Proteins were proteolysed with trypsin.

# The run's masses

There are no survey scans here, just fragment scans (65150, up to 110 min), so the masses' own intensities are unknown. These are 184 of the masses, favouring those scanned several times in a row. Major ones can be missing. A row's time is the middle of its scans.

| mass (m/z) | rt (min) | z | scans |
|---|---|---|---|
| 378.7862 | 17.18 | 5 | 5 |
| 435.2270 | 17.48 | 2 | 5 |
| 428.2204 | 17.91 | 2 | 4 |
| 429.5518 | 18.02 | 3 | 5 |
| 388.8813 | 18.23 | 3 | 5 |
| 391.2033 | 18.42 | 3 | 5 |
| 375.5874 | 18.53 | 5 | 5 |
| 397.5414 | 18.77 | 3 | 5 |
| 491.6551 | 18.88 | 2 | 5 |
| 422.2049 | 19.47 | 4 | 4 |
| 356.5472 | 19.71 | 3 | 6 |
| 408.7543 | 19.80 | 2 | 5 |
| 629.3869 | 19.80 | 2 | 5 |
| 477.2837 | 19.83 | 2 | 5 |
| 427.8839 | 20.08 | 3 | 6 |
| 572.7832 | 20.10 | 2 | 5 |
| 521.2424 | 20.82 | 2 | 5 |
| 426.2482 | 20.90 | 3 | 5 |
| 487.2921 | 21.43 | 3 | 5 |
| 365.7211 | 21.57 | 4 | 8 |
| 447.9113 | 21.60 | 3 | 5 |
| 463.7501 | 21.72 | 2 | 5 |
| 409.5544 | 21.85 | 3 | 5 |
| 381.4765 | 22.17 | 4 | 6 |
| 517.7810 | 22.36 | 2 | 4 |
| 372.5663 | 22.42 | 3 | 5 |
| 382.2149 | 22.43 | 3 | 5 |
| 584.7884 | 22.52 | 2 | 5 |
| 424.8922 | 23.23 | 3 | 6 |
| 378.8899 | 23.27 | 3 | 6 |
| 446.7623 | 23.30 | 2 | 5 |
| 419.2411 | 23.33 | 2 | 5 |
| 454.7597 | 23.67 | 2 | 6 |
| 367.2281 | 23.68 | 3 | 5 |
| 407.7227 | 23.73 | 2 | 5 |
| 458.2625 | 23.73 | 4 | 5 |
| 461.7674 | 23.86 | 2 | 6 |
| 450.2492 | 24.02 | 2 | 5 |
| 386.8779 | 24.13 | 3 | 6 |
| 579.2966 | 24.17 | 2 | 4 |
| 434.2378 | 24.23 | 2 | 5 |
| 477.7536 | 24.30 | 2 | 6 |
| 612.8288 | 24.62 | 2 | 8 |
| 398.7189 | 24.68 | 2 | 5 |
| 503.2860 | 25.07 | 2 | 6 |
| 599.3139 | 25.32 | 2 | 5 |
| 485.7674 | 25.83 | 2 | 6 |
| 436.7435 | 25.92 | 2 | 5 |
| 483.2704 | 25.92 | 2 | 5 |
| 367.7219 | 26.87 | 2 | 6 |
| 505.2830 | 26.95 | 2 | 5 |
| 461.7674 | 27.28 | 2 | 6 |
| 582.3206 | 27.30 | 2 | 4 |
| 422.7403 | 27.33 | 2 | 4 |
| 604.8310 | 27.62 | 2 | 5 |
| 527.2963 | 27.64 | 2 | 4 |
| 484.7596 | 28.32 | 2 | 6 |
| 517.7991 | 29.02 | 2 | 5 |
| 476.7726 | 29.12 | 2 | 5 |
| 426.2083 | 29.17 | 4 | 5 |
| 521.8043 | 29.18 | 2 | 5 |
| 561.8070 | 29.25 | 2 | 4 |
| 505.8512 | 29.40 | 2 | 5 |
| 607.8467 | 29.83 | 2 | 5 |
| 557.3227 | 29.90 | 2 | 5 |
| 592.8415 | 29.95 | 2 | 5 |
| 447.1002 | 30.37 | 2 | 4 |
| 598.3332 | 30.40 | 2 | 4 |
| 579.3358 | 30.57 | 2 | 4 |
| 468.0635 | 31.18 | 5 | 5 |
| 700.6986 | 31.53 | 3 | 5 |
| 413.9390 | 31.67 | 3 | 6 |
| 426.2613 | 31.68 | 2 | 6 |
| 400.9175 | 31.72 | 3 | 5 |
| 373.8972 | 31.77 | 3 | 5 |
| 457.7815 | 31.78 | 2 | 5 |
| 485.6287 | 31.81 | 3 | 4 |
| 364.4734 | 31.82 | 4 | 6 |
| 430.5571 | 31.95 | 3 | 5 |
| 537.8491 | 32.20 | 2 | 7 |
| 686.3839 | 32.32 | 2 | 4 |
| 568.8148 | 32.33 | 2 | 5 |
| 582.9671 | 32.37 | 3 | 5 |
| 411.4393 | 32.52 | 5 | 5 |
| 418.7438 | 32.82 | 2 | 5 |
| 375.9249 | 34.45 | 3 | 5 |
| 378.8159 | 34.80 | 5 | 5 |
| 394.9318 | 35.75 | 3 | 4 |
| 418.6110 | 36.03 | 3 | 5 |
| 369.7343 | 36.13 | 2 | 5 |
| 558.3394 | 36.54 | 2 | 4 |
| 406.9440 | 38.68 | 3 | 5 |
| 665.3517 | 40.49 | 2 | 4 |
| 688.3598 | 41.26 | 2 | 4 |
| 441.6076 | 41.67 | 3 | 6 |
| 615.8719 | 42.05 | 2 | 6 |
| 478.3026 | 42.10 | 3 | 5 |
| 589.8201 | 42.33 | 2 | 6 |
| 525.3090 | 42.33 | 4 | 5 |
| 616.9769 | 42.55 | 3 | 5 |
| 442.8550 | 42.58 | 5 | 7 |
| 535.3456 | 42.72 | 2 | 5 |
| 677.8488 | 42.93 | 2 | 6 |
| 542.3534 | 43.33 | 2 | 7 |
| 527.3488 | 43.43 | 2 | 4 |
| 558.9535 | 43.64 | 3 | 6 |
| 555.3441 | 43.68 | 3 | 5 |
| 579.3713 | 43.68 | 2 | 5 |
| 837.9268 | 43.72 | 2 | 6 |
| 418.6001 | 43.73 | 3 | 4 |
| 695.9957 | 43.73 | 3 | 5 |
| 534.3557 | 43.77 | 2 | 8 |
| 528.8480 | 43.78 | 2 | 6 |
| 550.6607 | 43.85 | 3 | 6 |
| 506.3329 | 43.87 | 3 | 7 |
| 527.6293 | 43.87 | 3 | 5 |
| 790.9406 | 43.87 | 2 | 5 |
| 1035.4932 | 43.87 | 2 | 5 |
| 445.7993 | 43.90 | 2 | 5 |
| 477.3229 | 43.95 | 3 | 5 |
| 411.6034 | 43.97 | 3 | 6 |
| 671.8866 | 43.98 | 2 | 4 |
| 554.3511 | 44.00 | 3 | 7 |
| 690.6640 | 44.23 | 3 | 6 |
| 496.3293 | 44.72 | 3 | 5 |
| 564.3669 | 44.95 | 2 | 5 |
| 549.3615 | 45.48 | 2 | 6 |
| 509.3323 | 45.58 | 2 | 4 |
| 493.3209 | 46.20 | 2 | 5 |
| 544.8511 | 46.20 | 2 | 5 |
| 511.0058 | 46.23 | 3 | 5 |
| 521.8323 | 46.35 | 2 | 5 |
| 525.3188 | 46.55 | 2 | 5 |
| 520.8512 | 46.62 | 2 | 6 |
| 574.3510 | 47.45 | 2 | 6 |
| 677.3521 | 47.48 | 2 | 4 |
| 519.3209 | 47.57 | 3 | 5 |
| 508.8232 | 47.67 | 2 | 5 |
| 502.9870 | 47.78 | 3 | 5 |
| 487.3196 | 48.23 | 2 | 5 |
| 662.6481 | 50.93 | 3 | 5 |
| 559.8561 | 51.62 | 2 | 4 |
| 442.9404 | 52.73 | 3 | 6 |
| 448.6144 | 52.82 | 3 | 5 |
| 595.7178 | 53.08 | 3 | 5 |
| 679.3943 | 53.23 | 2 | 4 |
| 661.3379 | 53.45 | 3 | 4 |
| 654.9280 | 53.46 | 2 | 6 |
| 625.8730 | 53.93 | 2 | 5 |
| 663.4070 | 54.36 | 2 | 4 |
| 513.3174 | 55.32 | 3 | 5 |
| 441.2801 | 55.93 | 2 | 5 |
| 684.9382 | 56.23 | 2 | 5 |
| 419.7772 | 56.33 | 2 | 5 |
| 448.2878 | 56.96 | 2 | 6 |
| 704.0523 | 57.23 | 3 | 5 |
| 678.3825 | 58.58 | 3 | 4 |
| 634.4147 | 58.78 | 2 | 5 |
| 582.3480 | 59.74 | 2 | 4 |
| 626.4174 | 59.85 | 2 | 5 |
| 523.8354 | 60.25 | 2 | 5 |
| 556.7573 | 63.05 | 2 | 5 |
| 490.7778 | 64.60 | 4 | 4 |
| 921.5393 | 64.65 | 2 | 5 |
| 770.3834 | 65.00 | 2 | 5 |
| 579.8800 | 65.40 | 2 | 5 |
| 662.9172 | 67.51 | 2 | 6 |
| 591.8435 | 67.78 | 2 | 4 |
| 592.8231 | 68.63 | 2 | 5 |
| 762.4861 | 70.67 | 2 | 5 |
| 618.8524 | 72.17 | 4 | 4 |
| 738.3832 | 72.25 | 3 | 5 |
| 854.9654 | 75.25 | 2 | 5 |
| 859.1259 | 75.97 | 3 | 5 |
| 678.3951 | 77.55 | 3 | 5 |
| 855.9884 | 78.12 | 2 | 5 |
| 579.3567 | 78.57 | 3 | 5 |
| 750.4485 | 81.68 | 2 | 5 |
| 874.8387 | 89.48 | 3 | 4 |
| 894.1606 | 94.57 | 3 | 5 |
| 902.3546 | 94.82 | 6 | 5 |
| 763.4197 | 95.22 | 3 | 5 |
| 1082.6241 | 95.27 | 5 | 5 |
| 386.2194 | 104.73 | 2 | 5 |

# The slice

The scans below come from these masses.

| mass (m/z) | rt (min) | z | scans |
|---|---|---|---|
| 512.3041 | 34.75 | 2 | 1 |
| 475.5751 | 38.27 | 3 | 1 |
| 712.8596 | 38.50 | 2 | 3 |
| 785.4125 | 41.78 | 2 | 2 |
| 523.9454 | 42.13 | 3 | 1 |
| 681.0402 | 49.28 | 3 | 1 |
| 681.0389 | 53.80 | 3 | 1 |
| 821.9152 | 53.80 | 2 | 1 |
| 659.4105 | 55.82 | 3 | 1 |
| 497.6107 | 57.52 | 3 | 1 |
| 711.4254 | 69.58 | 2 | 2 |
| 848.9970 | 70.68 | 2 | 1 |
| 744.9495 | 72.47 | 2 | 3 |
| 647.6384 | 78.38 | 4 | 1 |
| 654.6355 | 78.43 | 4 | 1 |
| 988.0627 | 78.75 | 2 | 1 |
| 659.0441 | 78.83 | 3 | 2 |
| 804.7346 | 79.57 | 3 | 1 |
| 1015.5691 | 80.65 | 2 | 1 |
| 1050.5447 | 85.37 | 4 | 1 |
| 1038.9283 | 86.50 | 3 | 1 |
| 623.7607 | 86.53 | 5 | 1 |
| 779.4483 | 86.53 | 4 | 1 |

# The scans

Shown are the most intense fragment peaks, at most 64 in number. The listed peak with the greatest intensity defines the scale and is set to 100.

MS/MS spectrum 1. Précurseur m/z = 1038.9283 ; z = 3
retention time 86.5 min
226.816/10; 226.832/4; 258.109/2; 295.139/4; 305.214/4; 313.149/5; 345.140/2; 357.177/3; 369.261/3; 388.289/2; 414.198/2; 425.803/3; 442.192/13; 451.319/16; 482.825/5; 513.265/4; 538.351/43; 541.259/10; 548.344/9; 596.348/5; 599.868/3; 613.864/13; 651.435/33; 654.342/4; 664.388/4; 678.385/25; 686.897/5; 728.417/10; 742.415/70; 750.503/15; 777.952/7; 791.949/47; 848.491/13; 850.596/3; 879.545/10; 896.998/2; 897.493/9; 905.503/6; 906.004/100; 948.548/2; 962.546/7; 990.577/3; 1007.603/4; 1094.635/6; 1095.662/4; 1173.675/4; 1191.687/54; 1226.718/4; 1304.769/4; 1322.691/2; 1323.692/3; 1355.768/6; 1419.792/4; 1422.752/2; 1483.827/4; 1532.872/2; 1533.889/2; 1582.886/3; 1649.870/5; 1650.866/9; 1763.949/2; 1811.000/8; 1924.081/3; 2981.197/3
Possible peptides:
* (tmtpro)-K(tmtpro)INMMEQVLDIPSQEVISK(tmtpro) (near certain)
Annotation: 258.109 -> int EQ, 295.139 -> int PSQ-H2O, 305.214 -> tag ion, 313.149 -> int PSQ, 345.140 -> int SQE, 357.177 -> int EQV, 369.261 -> b1^2+, 425.803 -> b2^2+, 442.192 -> int PSQE, 451.319 -> y1, 482.825 -> b3^2+, 538.351 -> y2, 541.259 -> int PSQEV, 548.344 -> b4^2+, 596.348 -> y8^2+, 613.864 -> b5^2+, 651.435 -> y3, 654.342 -> int PSQEVI, 678.385 -> b6^2+, 742.415 -> b7^2+, 750.503 -> y4, 791.949 -> b8^2+, 848.491 -> b9^2+, 850.596 -> b2, 879.545 -> y5, 896.998 -> b10-H2O^2+, 897.493 -> b10-NH3^2+, 906.004 -> b10^2+, 962.546 -> b11^2+, 990.577 -> y6-NH3, 1007.603 -> y6, 1094.635 -> y7, 1173.675 -> y8-H2O, 1191.687 -> y8, 1226.718 -> b5, 1304.769 -> y9, 1355.768 -> b6, 1419.792 -> y10, 1483.827 -> b7, 1532.872 -> y11, 1582.886 -> b8, 1811.000 -> b10, 1924.081 -> b11

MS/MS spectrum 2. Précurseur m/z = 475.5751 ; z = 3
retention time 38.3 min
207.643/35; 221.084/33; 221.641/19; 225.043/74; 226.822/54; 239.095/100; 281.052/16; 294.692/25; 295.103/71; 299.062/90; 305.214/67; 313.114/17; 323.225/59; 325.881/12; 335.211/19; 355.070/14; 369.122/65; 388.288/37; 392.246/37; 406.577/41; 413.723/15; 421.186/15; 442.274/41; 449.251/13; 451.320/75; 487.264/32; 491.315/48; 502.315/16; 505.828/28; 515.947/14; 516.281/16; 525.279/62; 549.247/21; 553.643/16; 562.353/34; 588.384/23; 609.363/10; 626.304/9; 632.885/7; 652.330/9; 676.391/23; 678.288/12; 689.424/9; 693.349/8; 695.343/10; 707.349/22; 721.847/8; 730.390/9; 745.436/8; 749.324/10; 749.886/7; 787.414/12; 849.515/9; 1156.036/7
Possible peptides:
* (tmtpro)-SVANAEQMDR (very likely)
Annotation: 305.214 -> tag ion, 392.246 -> b1, 421.186 -> y3, 491.315 -> b2, 549.247 -> y4, 562.353 -> b3, 676.391 -> b4, 678.288 -> y5, 749.324 -> y6

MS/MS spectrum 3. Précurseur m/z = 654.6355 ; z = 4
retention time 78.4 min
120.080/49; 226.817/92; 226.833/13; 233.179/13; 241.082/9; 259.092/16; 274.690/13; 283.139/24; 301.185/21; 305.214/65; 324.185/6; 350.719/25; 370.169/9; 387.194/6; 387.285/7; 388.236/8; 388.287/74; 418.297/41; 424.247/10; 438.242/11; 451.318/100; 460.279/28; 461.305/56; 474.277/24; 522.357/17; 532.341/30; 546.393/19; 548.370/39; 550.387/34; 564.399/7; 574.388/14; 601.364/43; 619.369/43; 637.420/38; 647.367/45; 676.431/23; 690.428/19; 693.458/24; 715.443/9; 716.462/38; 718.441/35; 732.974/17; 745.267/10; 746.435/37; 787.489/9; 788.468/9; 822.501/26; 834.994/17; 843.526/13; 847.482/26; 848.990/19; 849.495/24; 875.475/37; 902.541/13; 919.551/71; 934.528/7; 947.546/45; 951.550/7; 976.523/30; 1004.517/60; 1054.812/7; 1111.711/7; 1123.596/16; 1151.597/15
Possible peptides:
* (tmtpro)-INS(fo)VEEFIK(tmtpro)PGQSVK(tmtpro) (likely)
Annotation: 120.080 -> imm. F, 241.082 -> int EE-H2O, 259.092 -> int EE, 283.139 -> int PGQ, 305.214 -> tag ion, 370.169 -> int PGQS, 418.297 -> b1, 451.318 -> y1, 460.279 -> y6^2+, 532.341 -> b2, 546.393 -> int IK(tmtpro), 550.387 -> y2, 619.369 -> a3, 637.420 -> y3, 647.367 -> b3, 676.431 -> y7^2+, 693.458 -> int FIK(tmtpro), 715.443 -> int K(tmtpro)PGQ, 718.441 -> a4, 732.974 -> y8^2+, 746.435 -> b4, 822.501 -> y5, 847.482 -> a5, 848.990 -> b9^2+, 849.495 -> b9^2+ iso1, 875.475 -> b5, 919.551 -> y6, 976.523 -> a6, 1004.517 -> b6, 1123.596 -> a7, 1151.597 -> b7

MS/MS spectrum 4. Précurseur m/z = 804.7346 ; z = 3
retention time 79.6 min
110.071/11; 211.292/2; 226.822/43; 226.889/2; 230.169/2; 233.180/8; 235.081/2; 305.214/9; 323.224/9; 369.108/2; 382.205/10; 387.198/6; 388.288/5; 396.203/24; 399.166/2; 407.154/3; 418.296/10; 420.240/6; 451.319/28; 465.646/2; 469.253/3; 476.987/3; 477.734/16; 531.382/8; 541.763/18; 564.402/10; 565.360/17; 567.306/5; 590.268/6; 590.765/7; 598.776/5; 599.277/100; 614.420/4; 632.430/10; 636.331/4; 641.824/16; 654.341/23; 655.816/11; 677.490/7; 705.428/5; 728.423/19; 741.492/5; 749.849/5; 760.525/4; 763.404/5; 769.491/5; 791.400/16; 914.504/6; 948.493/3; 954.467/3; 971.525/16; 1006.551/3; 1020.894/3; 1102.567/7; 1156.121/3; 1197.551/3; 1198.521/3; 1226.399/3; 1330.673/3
Possible peptides:
* (tmtpro)-DFSHYQDIMGWYNK(tmtpro) (near certain)
Annotation: 110.071 -> imm. H, 305.214 -> tag ion, 387.198 -> b4-H2O^2+, 396.203 -> b4^2+, 407.154 -> int YQD, 420.240 -> b1, 451.319 -> y1, 477.734 -> b5^2+, 541.763 -> b6^2+, 565.360 -> y2, 567.306 -> b2, 590.268 -> b7-H2O^2+, 590.765 -> b7-NH3^2+, 599.277 -> b7^2+, 636.331 -> b3-H2O, 654.341 -> b3, 655.816 -> b8^2+, 728.423 -> y3, 749.849 -> b10^2+, 763.404 -> a4, 791.400 -> b4, 914.504 -> y4, 954.467 -> b5, 971.525 -> y5, 1102.567 -> y6, 1197.551 -> b7, 1330.673 -> y8

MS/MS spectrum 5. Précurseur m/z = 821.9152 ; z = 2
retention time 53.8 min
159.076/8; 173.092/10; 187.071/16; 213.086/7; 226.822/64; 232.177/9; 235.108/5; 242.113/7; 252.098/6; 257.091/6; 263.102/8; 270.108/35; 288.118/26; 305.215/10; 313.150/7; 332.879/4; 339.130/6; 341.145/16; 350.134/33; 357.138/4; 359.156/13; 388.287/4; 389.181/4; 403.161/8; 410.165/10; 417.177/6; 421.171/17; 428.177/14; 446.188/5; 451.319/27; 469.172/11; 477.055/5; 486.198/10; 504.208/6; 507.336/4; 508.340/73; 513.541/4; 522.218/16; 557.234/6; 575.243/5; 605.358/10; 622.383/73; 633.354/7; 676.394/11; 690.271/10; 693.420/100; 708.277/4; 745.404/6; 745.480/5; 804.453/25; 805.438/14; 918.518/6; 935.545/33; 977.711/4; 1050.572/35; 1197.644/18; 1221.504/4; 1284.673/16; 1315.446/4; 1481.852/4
Possible peptides:
* GETASFDIEANGK(tmtpro) (near certain)
Annotation: 159.076 -> a2, 173.092 -> int TA, 187.071 -> b2, 235.108 -> int SF, 263.102 -> int FD, 270.108 -> b3-H2O, 288.118 -> b3, 305.215 -> tag ion, 341.145 -> b4-H2O, 350.134 -> int SFD, 359.156 -> b4, 421.171 -> int ASFD, 428.177 -> b5-H2O, 446.188 -> b5, 451.319 -> y1, 508.340 -> y2, 575.243 -> b6-H2O, 605.358 -> y3-NH3, 622.383 -> y3, 676.394 -> y4-NH3, 690.271 -> b7-H2O, 693.420 -> y4, 708.277 -> b7, 804.453 -> y5-H2O, 805.438 -> y5-NH3, 918.518 -> y6-NH3, 935.545 -> y6, 1050.572 -> y7, 1197.644 -> y8, 1284.673 -> y9

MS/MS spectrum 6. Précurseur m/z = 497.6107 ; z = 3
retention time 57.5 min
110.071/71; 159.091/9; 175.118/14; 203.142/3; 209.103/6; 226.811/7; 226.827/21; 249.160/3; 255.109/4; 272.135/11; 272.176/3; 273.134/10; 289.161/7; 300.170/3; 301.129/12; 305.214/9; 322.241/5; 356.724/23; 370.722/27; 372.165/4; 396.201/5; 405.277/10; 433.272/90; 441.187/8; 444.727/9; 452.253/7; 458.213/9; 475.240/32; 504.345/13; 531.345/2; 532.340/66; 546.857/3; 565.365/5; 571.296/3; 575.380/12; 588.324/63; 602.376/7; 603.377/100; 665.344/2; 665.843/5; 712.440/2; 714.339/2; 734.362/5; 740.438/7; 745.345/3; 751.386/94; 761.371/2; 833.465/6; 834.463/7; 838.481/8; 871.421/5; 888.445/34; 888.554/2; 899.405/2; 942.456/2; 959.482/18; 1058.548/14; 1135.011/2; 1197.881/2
Possible peptides:
* (tmtpro)-QVAHYLWNR (near certain)
Annotation: 110.071 -> imm. H, 159.091 -> imm. W, 175.118 -> y1, 209.103 -> int AH, 272.135 -> y2-NH3, 272.176 -> int LW-CO, 273.134 -> int HY-CO, 289.161 -> y2, 300.170 -> int LW, 301.129 -> int HY, 305.214 -> tag ion, 370.722 -> b4^2+, 372.165 -> int AHY, 405.277 -> a1, 433.272 -> b1, 444.727 -> y6^2+, 452.253 -> b5^2+, 458.213 -> y3-NH3, 475.240 -> y3, 504.345 -> a2, 532.340 -> b2, 571.296 -> y4-NH3, 575.380 -> a3, 588.324 -> y4, 603.377 -> b3, 712.440 -> a4, 734.362 -> y5-NH3, 740.438 -> b4, 751.386 -> y5, 871.421 -> y6-NH3, 888.445 -> y6, 942.456 -> y7-NH3, 959.482 -> y7, 1058.548 -> y8

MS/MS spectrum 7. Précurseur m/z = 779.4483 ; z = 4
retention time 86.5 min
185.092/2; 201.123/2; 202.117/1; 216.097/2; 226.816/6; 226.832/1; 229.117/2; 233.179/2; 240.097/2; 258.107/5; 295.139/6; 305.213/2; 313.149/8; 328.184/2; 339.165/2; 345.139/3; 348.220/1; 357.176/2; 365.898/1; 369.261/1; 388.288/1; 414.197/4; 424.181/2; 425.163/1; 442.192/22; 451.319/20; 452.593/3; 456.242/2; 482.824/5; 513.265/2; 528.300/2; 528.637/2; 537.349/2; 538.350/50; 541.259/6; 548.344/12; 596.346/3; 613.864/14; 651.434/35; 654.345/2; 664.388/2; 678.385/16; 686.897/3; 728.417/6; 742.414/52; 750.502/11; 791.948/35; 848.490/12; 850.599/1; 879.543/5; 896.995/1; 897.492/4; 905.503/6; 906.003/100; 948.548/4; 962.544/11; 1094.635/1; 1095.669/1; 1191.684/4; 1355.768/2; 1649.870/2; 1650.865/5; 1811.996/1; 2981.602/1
The same neutral mass as scan 1, in a different charge state and at about the same time. Shared peaks include scan 1's y1, y2, y3, y4, y5, y7, y8 and y8^2+.
Possible peptides:
* (tmtpro)-K(tmtpro)INMMEQVLDIPSQEVISK(tmtpro) (near certain)
Annotation: 185.092 -> int PS, 201.123 -> int IS, 216.097 -> int SQ, 229.117 -> int LD, 240.097 -> int EQ-H2O, 258.107 -> int EQ, 295.139 -> int PSQ-H2O, 305.213 -> tag ion, 313.149 -> int PSQ, 328.184 -> int VLD, 339.165 -> int EQV-H2O, 345.139 -> int SQE, 357.176 -> int EQV, 369.261 -> b1^2+, 442.192 -> int PSQE, 451.319 -> y1, 456.242 -> int QVLD, 482.824 -> b3^2+, 538.350 -> y2, 541.259 -> int PSQEV, 548.344 -> b4^2+, 596.346 -> y8^2+, 613.864 -> b5^2+, 651.434 -> y3, 654.345 -> int PSQEVI, 678.385 -> b6^2+, 742.414 -> b7^2+, 750.502 -> y4, 791.948 -> b8^2+, 848.490 -> b9^2+, 850.599 -> b2, 879.543 -> y5, 896.995 -> b10-H2O^2+, 897.492 -> b10-NH3^2+, 906.003 -> b10^2+, 962.544 -> b11^2+, 1094.635 -> y7, 1191.684 -> y8, 1355.768 -> b6

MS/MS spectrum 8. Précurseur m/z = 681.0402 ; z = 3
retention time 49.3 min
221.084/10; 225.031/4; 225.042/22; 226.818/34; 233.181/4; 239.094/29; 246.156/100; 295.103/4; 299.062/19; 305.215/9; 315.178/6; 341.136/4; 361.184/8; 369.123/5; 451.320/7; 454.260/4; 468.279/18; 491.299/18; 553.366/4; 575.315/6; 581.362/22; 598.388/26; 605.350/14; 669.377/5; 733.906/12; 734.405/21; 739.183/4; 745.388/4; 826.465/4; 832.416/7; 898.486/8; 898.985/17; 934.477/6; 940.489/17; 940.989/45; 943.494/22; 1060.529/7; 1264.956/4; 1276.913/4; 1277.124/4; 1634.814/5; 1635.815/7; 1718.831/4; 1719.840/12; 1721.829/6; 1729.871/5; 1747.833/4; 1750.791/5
Possible peptides:
* (tmtpro)-K(tmtpro)EDIDQEITN(deam)AR (near certain)
Annotation: 246.156 -> y2, 305.215 -> tag ion, 361.184 -> y3, 491.299 -> b3^2+, 575.315 -> y5, 605.350 -> b5^2+, 669.377 -> b6^2+, 733.906 -> b7^2+, 734.405 -> b7^2+ iso1, 832.416 -> y7, 898.486 -> b10^2+, 1060.529 -> y9

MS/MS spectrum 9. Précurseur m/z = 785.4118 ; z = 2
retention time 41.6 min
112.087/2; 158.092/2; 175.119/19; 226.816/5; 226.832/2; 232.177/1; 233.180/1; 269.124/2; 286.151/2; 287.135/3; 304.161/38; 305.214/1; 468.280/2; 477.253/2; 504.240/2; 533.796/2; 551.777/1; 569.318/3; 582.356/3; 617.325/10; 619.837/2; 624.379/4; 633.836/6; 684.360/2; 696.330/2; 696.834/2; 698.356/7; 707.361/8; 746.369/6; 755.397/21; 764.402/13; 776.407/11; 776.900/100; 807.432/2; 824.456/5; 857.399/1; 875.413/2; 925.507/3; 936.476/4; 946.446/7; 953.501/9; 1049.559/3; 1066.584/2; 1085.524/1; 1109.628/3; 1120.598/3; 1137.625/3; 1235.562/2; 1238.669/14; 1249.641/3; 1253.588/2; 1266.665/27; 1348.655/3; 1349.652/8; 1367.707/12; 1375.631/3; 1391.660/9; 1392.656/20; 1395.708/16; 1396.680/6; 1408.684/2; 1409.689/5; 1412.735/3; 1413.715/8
Possible peptides:
* (tmtpro)-YRAEELAEER (near certain)
Annotation: 112.087 -> imm. R-NH3, 158.092 -> y1-NH3, 175.119 -> y1, 286.151 -> y2-H2O, 287.135 -> y2-NH3, 304.161 -> y2, 305.214 -> tag ion, 468.280 -> b1, 477.253 -> b5^2+, 504.240 -> y4, 533.796 -> b6^2+, 551.777 -> y9^2+, 569.318 -> b7^2+, 617.325 -> y5, 624.379 -> b2, 633.836 -> b8^2+, 698.356 -> b9^2+, 746.369 -> y6, 776.407 -> p-H2O^2+, 776.900 -> p-NH3^2+, 807.432 -> b4-NH3, 824.456 -> b4, 857.399 -> y7-H2O, 875.413 -> y7, 925.507 -> a5, 936.476 -> b5-NH3, 946.446 -> y8, 953.501 -> b5, 1049.559 -> b6-NH3, 1066.584 -> b6, 1085.524 -> y9-NH3, 1109.628 -> a7, 1120.598 -> b7-NH3, 1137.625 -> b7, 1238.669 -> a8, 1249.641 -> b8-NH3, 1266.665 -> b8, 1367.707 -> a9, 1395.708 -> b9

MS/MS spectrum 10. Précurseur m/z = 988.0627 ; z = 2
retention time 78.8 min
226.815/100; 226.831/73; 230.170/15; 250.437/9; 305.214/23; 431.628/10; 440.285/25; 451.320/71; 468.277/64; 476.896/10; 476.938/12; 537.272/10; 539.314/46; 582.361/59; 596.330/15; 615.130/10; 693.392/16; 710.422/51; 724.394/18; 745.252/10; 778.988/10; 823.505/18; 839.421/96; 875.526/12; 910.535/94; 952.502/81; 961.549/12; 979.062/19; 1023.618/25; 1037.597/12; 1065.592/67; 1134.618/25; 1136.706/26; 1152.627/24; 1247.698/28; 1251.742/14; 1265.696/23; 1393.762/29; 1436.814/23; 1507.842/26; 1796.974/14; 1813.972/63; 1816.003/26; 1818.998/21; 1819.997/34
Possible peptides:
* (tmtpro)-YAGQDLISLQMK(tmtpro) (near certain)
Annotation: 305.214 -> tag ion, 440.285 -> a1, 451.320 -> y1, 468.277 -> b1, 539.314 -> b2, 582.361 -> y2, 596.330 -> b3, 693.392 -> y3-NH3, 710.422 -> y3, 724.394 -> b4, 823.505 -> y4, 839.421 -> b5, 910.535 -> y5, 952.502 -> b6, 979.062 -> p-H2O^2+, 1023.618 -> y6, 1037.597 -> a7, 1065.592 -> b7, 1134.618 -> b8-H2O, 1136.706 -> y7, 1152.627 -> b8, 1247.698 -> b9-H2O, 1251.742 -> y8, 1265.696 -> b9, 1393.762 -> b10, 1436.814 -> y10, 1507.842 -> y11

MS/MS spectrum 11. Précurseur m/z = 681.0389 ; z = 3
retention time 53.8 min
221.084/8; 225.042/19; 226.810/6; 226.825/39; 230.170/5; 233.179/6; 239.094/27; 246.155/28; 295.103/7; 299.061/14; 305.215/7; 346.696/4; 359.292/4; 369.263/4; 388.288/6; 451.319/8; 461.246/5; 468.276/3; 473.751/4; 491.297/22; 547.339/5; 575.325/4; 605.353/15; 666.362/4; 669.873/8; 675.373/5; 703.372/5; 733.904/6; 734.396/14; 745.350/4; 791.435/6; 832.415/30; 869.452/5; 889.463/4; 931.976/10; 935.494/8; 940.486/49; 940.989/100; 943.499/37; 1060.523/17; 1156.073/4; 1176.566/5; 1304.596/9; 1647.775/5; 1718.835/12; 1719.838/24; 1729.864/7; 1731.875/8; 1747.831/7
Same precursor as scan 8, but 5 min later. A modification may sit on another residue here, which would move the fragments between the two sites. Recurring here: scan 8's b3^2+, b5^2+, y2, y7 and y9.
Possible peptides:
* (tmtpro)-K(tmtpro)EDIDQ(deam)EITNAR (near certain)
Annotation: 246.155 -> y2, 305.215 -> tag ion, 369.263 -> b1^2+, 461.246 -> y4, 491.297 -> b3^2+, 605.353 -> b5^2+, 669.873 -> b6^2+, 703.372 -> y6, 734.396 -> b7^2+, 832.415 -> y7, 1060.523 -> y9, 1304.596 -> y11

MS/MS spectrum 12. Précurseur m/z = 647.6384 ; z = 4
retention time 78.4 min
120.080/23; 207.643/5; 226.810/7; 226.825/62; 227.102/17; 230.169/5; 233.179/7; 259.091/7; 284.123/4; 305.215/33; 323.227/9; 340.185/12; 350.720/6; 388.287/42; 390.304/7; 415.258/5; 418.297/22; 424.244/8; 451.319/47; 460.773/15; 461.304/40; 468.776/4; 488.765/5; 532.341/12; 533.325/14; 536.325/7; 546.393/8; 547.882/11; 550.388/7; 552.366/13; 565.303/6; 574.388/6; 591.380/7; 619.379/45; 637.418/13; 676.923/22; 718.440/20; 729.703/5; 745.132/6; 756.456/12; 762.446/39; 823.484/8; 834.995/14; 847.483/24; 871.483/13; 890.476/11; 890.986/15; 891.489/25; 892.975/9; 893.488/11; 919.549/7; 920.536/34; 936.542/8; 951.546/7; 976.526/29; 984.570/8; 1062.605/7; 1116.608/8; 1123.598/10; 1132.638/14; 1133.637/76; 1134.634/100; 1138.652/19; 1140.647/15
Possible peptides:
* (tmtpro)-INSVEEFIK(tmtpro)PGQSVK(tmtpro) (near certain)
Annotation: 120.080 -> imm. F, 305.215 -> tag ion, 390.304 -> a1, 418.297 -> b1, 451.319 -> y1, 532.341 -> b2, 550.388 -> y2, 591.380 -> a3, 619.379 -> b3, 637.418 -> y3, 718.440 -> b4, 834.995 -> b9^2+, 847.483 -> b5, 919.549 -> y6, 976.526 -> b6, 1123.598 -> b7

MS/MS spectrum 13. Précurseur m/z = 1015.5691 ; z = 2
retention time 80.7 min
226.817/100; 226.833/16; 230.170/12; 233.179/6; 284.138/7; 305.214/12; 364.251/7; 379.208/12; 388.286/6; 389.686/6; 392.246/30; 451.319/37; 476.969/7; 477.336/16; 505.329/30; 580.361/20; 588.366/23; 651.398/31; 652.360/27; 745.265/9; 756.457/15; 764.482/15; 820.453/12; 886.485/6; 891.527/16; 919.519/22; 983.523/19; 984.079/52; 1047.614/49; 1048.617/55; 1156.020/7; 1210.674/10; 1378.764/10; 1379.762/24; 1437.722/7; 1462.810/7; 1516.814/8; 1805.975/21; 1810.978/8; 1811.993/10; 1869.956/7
Possible peptides:
* (tmtpro)-SIM(ox)PAYPWLAEK(tmtpro) (near certain)
Annotation: 284.138 -> int PW, 305.214 -> tag ion, 364.251 -> a1, 392.246 -> b1, 451.319 -> y1, 477.336 -> a2, 505.329 -> b2, 580.361 -> y2, 588.366 -> b3-CH4SO, 651.398 -> y3, 652.360 -> b3, 756.457 -> b5-CH4SO, 764.482 -> y4, 820.453 -> b5, 919.519 -> b6-CH4SO, 983.523 -> b6, 1047.614 -> y6, 1048.617 -> y6 iso1, 1210.674 -> y7, 1378.764 -> y9

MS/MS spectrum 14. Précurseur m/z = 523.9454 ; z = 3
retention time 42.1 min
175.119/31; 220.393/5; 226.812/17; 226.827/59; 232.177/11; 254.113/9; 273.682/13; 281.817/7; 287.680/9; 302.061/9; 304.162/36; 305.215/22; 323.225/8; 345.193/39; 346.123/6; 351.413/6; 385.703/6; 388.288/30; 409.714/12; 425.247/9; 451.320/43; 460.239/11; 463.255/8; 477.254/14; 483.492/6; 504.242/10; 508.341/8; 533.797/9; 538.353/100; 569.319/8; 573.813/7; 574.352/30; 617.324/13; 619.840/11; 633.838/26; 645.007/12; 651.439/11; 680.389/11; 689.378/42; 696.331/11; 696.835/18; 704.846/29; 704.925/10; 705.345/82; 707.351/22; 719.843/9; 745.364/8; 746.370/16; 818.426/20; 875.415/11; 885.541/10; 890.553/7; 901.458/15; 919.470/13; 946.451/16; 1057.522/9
The same neutral mass as scan 9, at another charge. Shared peaks include scan 9's b8^2+, y1, y2, y4, y5, y6, y7 and y8.
Possible peptides:
* (tmtpro)-YRAEELAEER (near certain)
Annotation: 175.119 -> y1, 304.162 -> y2, 305.215 -> tag ion, 477.254 -> b5^2+, 504.242 -> y4, 533.797 -> b6^2+, 569.319 -> b7^2+, 617.324 -> y5, 633.838 -> b8^2+, 746.370 -> y6, 875.415 -> y7, 946.451 -> y8

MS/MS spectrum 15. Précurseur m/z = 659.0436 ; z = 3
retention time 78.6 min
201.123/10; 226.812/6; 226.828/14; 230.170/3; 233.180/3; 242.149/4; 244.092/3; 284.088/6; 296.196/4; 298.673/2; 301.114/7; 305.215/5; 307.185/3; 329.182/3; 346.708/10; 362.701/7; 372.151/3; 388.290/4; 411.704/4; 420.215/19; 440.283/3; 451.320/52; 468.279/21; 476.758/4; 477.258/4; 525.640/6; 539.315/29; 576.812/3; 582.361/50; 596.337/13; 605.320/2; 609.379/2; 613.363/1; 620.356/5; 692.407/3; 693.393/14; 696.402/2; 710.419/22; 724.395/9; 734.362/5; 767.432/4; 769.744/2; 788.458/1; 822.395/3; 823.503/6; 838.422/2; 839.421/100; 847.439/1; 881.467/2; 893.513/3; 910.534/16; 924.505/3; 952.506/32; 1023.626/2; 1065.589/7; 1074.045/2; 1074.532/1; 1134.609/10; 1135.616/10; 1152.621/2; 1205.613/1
Same neutral mass as scan 10, at another charge and at about the same time. Shared peaks include that scan's b7, b8, y1, y2, y3, y4, y5 and y6.
Possible peptides:
* (tmtpro)-YAGQDLISLQMK(tmtpro) (near certain)
Annotation: 201.123 -> int IS, 242.149 -> int LQ, 244.092 -> int QD, 301.114 -> int GQD, 305.215 -> tag ion, 329.182 -> int SLQ, 372.151 -> int AGQD, 440.283 -> a1, 451.320 -> y1, 468.279 -> b1, 539.315 -> b2, 582.361 -> y2, 596.337 -> b3, 692.407 -> y3-H2O, 693.393 -> y3-NH3, 696.402 -> a4, 710.419 -> y3, 724.395 -> b4, 822.395 -> b5-NH3, 823.503 -> y4, 839.421 -> b5, 893.513 -> y5-NH3, 910.534 -> y5, 924.505 -> a6, 952.506 -> b6, 1023.626 -> y6, 1065.589 -> b7, 1134.609 -> b8-H2O, 1135.616 -> b8-H2O iso1, 1152.621 -> b8

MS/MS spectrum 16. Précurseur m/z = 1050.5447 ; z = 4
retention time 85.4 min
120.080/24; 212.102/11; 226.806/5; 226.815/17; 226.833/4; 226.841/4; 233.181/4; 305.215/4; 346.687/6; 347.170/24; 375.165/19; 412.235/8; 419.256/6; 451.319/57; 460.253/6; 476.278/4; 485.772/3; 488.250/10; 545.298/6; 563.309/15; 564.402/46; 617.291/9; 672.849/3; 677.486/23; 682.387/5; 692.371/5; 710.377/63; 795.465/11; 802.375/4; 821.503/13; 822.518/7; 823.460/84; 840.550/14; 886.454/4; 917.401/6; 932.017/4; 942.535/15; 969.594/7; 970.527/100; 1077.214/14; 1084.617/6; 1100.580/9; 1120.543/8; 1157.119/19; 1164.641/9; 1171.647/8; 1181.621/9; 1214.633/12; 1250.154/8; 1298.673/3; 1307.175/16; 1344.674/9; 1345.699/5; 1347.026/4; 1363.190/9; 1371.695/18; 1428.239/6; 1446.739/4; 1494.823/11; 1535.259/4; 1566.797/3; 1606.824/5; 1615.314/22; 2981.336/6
Possible peptides:
* (tmtpro)-NGSFLFPGGYIENADLSSYRPITSHSDEYLIK(tmtpro) (near certain)
Annotation: 120.080 -> imm. F, 212.102 -> int PGG, 305.215 -> tag ion, 375.165 -> int PGGY, 419.256 -> b1, 451.319 -> y1, 476.278 -> b2, 488.250 -> int PGGYI, 545.298 -> b3-H2O, 563.309 -> b3, 564.402 -> y2, 617.291 -> int PGGYIE, 677.486 -> y3, 682.387 -> a4, 692.371 -> b4-H2O, 710.377 -> b4, 795.465 -> a5, 823.460 -> b5, 840.550 -> y4, 932.017 -> y13^2+, 942.535 -> a6, 969.594 -> y5, 970.527 -> b6, 1077.214 -> y26^3+, 1084.617 -> y6, 1100.580 -> y16^2+, 1120.543 -> b28^3+, 1157.119 -> y17^2+, 1171.647 -> y7, 1181.621 -> b9, 1214.633 -> y18^2+, 1250.154 -> y19^2+, 1307.175 -> y20^2+, 1363.190 -> y21-NH3^2+, 1371.695 -> y21^2+, 1428.239 -> y22^2+, 1566.797 -> y25^2+, 1615.314 -> y26^2+

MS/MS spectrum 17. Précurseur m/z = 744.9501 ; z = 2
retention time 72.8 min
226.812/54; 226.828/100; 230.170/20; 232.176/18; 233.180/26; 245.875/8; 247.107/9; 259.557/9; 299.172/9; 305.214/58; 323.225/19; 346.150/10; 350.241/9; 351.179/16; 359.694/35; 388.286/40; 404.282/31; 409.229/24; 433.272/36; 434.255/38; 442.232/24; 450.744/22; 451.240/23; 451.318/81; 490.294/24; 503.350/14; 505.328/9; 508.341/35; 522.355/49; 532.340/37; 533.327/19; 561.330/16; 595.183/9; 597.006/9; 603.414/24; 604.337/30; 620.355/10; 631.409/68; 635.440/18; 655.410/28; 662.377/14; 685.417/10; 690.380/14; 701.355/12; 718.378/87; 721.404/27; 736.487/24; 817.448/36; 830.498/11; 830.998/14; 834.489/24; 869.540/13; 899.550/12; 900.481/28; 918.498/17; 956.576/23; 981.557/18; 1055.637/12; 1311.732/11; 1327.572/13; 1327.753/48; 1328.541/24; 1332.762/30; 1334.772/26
Possible peptides:
* (tmtpro)-EVSTLFGK(tmtpro) (near certain)
Annotation: 305.214 -> tag ion, 434.255 -> b1, 451.318 -> y1, 505.328 -> a2, 508.341 -> y2, 533.327 -> b2, 620.355 -> b3, 655.410 -> y3, 721.404 -> b4, 834.489 -> b5, 869.540 -> y5, 956.576 -> y6, 981.557 -> b6, 1055.637 -> y7
Further peaks fit a co-eluting peptide: (tmtpro)-QGNNVTLQGVNDK(tmtpro)VYTLAK(tmtpro) (4+, m/z 744.43): 490.294 -> b2, 522.355 -> y2, 604.337 -> b3, 635.440 -> y3, 718.378 -> b4, 736.487 -> y4, 817.448 -> b5, 899.550 -> y5, 918.498 -> b6

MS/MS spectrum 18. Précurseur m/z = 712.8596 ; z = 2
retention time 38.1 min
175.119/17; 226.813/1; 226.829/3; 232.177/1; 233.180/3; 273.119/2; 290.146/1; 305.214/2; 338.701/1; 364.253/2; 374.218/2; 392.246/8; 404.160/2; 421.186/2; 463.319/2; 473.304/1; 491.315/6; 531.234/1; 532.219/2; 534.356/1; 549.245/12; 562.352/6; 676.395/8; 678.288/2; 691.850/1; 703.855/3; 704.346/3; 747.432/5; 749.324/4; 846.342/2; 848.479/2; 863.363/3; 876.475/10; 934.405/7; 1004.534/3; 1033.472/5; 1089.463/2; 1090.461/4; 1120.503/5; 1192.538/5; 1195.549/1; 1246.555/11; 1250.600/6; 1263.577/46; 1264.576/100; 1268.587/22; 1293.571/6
Same neutral mass as scan 2, at another charge and at about the same time. Shared peaks include scan 2's b1, b2, b3, b4, y3, y4, y5 and y6.
Possible peptides:
* (tmtpro)-SVANAEQMDR (near certain)
Annotation: 175.119 -> y1, 273.119 -> y2-NH3, 290.146 -> y2, 305.214 -> tag ion, 364.253 -> a1, 392.246 -> b1, 404.160 -> y3-NH3, 421.186 -> y3, 463.319 -> a2, 473.304 -> b2-H2O, 491.315 -> b2, 531.234 -> y4-H2O, 532.219 -> y4-NH3, 534.356 -> a3, 549.245 -> y4, 562.352 -> b3, 676.395 -> b4, 678.288 -> y5, 703.855 -> p-H2O^2+, 704.346 -> p-NH3^2+, 747.432 -> b5, 749.324 -> y6, 846.342 -> y7-NH3, 848.479 -> a6, 863.363 -> y7, 876.475 -> b6, 934.405 -> y8, 1004.534 -> b7, 1033.472 -> y9, 1250.600 -> b9

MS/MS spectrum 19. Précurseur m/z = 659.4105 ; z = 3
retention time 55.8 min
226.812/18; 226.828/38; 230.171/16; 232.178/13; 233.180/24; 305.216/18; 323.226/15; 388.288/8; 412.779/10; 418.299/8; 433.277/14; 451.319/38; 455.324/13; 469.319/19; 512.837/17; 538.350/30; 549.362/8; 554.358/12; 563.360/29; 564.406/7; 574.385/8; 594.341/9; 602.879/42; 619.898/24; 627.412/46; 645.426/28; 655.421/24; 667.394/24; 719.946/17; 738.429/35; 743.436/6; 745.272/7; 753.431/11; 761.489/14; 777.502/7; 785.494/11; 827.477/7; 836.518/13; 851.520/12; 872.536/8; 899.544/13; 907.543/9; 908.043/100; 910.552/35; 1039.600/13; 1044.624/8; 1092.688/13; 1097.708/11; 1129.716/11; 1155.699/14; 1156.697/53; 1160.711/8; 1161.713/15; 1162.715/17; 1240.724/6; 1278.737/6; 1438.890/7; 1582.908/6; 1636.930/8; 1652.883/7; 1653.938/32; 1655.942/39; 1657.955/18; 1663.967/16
Possible peptides:
* (tmtpro)-K(tmtpro)SISTIAESK(tmtpro) (near certain)
Annotation: 305.216 -> tag ion, 412.779 -> b2^2+, 451.319 -> y1, 469.319 -> b3^2+, 512.837 -> b4^2+, 538.350 -> y2, 554.358 -> b5-H2O^2+, 563.360 -> b5^2+, 619.898 -> b6^2+, 655.421 -> b7^2+, 667.394 -> y3, 719.946 -> b8^2+, 738.429 -> y4, 851.520 -> y5, 1039.600 -> y7, 1438.890 -> b8

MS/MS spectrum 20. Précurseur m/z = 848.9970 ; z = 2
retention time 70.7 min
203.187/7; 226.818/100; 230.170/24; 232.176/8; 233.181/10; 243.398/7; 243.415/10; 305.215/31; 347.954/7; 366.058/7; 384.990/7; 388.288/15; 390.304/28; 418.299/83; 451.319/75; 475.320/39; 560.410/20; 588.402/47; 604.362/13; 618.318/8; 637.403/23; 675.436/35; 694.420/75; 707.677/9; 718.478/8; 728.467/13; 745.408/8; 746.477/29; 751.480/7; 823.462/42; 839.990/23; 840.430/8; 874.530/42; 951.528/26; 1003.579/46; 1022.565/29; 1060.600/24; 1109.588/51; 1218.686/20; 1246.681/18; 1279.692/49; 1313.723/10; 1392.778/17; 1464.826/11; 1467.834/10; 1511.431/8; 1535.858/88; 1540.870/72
Possible peptides:
* (tmtpro)-LGLSAQEGWK(tmtpro) (near certain)
Annotation: 305.215 -> tag ion, 390.304 -> a1, 418.299 -> b1, 451.319 -> y1, 475.320 -> b2, 560.410 -> a3, 588.402 -> b3, 637.403 -> y2, 675.436 -> b4, 694.420 -> y3, 718.478 -> a5, 728.467 -> b5-H2O, 746.477 -> b5, 823.462 -> y4, 839.990 -> p-H2O^2+, 874.530 -> b6, 951.528 -> y5, 1003.579 -> b7, 1022.565 -> y6, 1060.600 -> b8, 1109.588 -> y7, 1218.686 -> a9, 1246.681 -> b9, 1279.692 -> y9

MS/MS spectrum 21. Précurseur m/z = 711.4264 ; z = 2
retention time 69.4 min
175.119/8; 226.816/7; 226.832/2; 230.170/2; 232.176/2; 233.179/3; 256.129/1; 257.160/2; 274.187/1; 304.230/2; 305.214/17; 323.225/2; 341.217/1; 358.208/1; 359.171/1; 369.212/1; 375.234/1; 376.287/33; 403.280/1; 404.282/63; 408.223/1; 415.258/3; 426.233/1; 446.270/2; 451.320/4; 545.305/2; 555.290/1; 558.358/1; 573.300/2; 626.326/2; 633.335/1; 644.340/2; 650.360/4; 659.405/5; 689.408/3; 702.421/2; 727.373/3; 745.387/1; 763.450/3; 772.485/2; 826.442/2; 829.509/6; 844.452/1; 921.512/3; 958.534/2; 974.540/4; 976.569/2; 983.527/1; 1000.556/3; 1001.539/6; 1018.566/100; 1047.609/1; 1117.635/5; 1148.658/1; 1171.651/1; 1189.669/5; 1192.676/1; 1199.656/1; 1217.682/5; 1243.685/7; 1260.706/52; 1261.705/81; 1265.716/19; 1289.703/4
Possible peptides:
* (tmtpro)-VPGTIGFATVR (near certain)
Annotation: 175.119 -> y1, 256.129 -> int PGT, 257.160 -> y2-NH3, 274.187 -> y2, 305.214 -> tag ion, 358.208 -> y3-NH3, 369.212 -> int PGTI, 375.234 -> y3, 376.287 -> a1, 404.282 -> b1, 426.233 -> int PGTIG, 446.270 -> y4, 558.358 -> b3, 573.300 -> int PGTIGF, 633.335 -> y6-NH3, 650.360 -> y6, 659.405 -> b4, 702.421 -> p-H2O^2+, 763.450 -> y7, 772.485 -> b5, 829.509 -> b6, 921.512 -> y9, 976.569 -> b7, 1000.556 -> y10-H2O, 1001.539 -> y10-NH3, 1018.566 -> y10, 1047.609 -> b8, 1148.658 -> b9

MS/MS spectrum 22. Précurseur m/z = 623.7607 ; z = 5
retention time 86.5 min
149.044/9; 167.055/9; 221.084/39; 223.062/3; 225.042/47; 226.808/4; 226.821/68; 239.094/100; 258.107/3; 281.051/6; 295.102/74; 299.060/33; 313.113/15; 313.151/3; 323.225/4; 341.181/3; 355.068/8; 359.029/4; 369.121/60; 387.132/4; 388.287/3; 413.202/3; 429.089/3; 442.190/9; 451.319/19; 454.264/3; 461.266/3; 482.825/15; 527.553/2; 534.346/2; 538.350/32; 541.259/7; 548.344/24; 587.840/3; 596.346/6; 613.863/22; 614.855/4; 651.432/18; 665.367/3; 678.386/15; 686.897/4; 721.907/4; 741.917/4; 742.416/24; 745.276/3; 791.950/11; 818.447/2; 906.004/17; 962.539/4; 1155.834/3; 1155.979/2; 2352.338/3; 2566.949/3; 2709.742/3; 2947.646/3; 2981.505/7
Same neutral mass as scan 7, at another charge and at about the same time. Shared peaks include that scan's b7^2+, b8^2+, b10^2+, b11^2+, y1, y2, y3 and y8^2+.
Possible peptides:
* (tmtpro)-K(tmtpro)INMMEQVLDIPSQEVISK(tmtpro) (near certain)
Annotation: 313.151 -> int PSQ, 413.202 -> int DIPS, 442.190 -> int PSQE, 451.319 -> y1, 482.825 -> b3^2+, 538.350 -> y2, 541.259 -> int PSQEV, 548.344 -> b4^2+, 587.840 -> y8-NH3^2+, 596.346 -> y8^2+, 613.863 -> b5^2+, 651.432 -> y3, 678.386 -> b6^2+, 742.416 -> b7^2+, 791.950 -> b8^2+, 906.004 -> b10^2+, 962.539 -> b11^2+

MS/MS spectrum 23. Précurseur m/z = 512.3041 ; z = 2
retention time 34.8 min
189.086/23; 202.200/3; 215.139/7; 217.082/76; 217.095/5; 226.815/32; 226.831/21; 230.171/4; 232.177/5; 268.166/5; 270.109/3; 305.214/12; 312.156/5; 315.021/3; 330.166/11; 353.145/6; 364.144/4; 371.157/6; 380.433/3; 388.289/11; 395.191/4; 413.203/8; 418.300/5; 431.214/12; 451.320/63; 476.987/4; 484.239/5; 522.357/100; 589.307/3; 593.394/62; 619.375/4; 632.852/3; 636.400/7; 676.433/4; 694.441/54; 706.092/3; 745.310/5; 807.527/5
Possible peptides:
* SEITAAK(tmtpro) (near certain)
Annotation: 189.086 -> a2, 215.139 -> int IT, 217.082 -> b2, 305.214 -> tag ion, 312.156 -> b3-H2O, 330.166 -> b3, 413.203 -> b4-H2O, 431.214 -> b4, 451.320 -> y1, 484.239 -> b5-H2O, 522.357 -> y2, 593.394 -> y3, 676.433 -> y4-H2O, 694.441 -> y4, 807.527 -> y5

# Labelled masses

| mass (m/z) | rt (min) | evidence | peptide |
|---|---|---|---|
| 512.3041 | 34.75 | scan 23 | SEITAAK(tmtpro) |
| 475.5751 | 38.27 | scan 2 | (tmtpro)-SVANAEQMDR |
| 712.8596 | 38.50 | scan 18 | (tmtpro)-SVANAEQMDR |
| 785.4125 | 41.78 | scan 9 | (tmtpro)-YRAEELAEER |
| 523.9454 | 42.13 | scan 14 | (tmtpro)-YRAEELAEER |
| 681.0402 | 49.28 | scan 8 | (tmtpro)-K(tmtpro)EDIDQEITN(deam)AR |
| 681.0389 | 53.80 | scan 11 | (tmtpro)-K(tmtpro)EDIDQ(deam)EITNAR |
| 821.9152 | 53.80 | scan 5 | GETASFDIEANGK(tmtpro) |
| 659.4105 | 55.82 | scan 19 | (tmtpro)-K(tmtpro)SISTIAESK(tmtpro) |
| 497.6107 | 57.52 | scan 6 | (tmtpro)-QVAHYLWNR |
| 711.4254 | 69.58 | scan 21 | (tmtpro)-VPGTIGFATVR |
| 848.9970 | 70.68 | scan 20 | (tmtpro)-LGLSAQEGWK(tmtpro) |
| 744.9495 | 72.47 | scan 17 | (tmtpro)-EVSTLFGK(tmtpro) |
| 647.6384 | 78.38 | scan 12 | (tmtpro)-INSVEEFIK(tmtpro)PGQSVK(tmtpro) |
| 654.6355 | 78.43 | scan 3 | (tmtpro)-INS(fo)VEEFIK(tmtpro)PGQSVK(tmtpro) (uncertain) |
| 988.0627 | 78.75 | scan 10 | (tmtpro)-YAGQDLISLQMK(tmtpro) |
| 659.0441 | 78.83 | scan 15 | (tmtpro)-YAGQDLISLQMK(tmtpro) |
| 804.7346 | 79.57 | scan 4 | (tmtpro)-DFSHYQDIMGWYNK(tmtpro) |
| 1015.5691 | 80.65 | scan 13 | (tmtpro)-SIM(ox)PAYPWLAEK(tmtpro) |
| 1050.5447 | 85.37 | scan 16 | (tmtpro)-NGSFLFPGGYIENADLSSYRPITSHSDEYLIK(tmtpro) |
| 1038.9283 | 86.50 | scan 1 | (tmtpro)-K(tmtpro)INMMEQVLDIPSQEVISK(tmtpro) |
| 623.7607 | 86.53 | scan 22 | (tmtpro)-K(tmtpro)INMMEQVLDIPSQEVISK(tmtpro) |
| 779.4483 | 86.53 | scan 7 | (tmtpro)-K(tmtpro)INMMEQVLDIPSQEVISK(tmtpro) |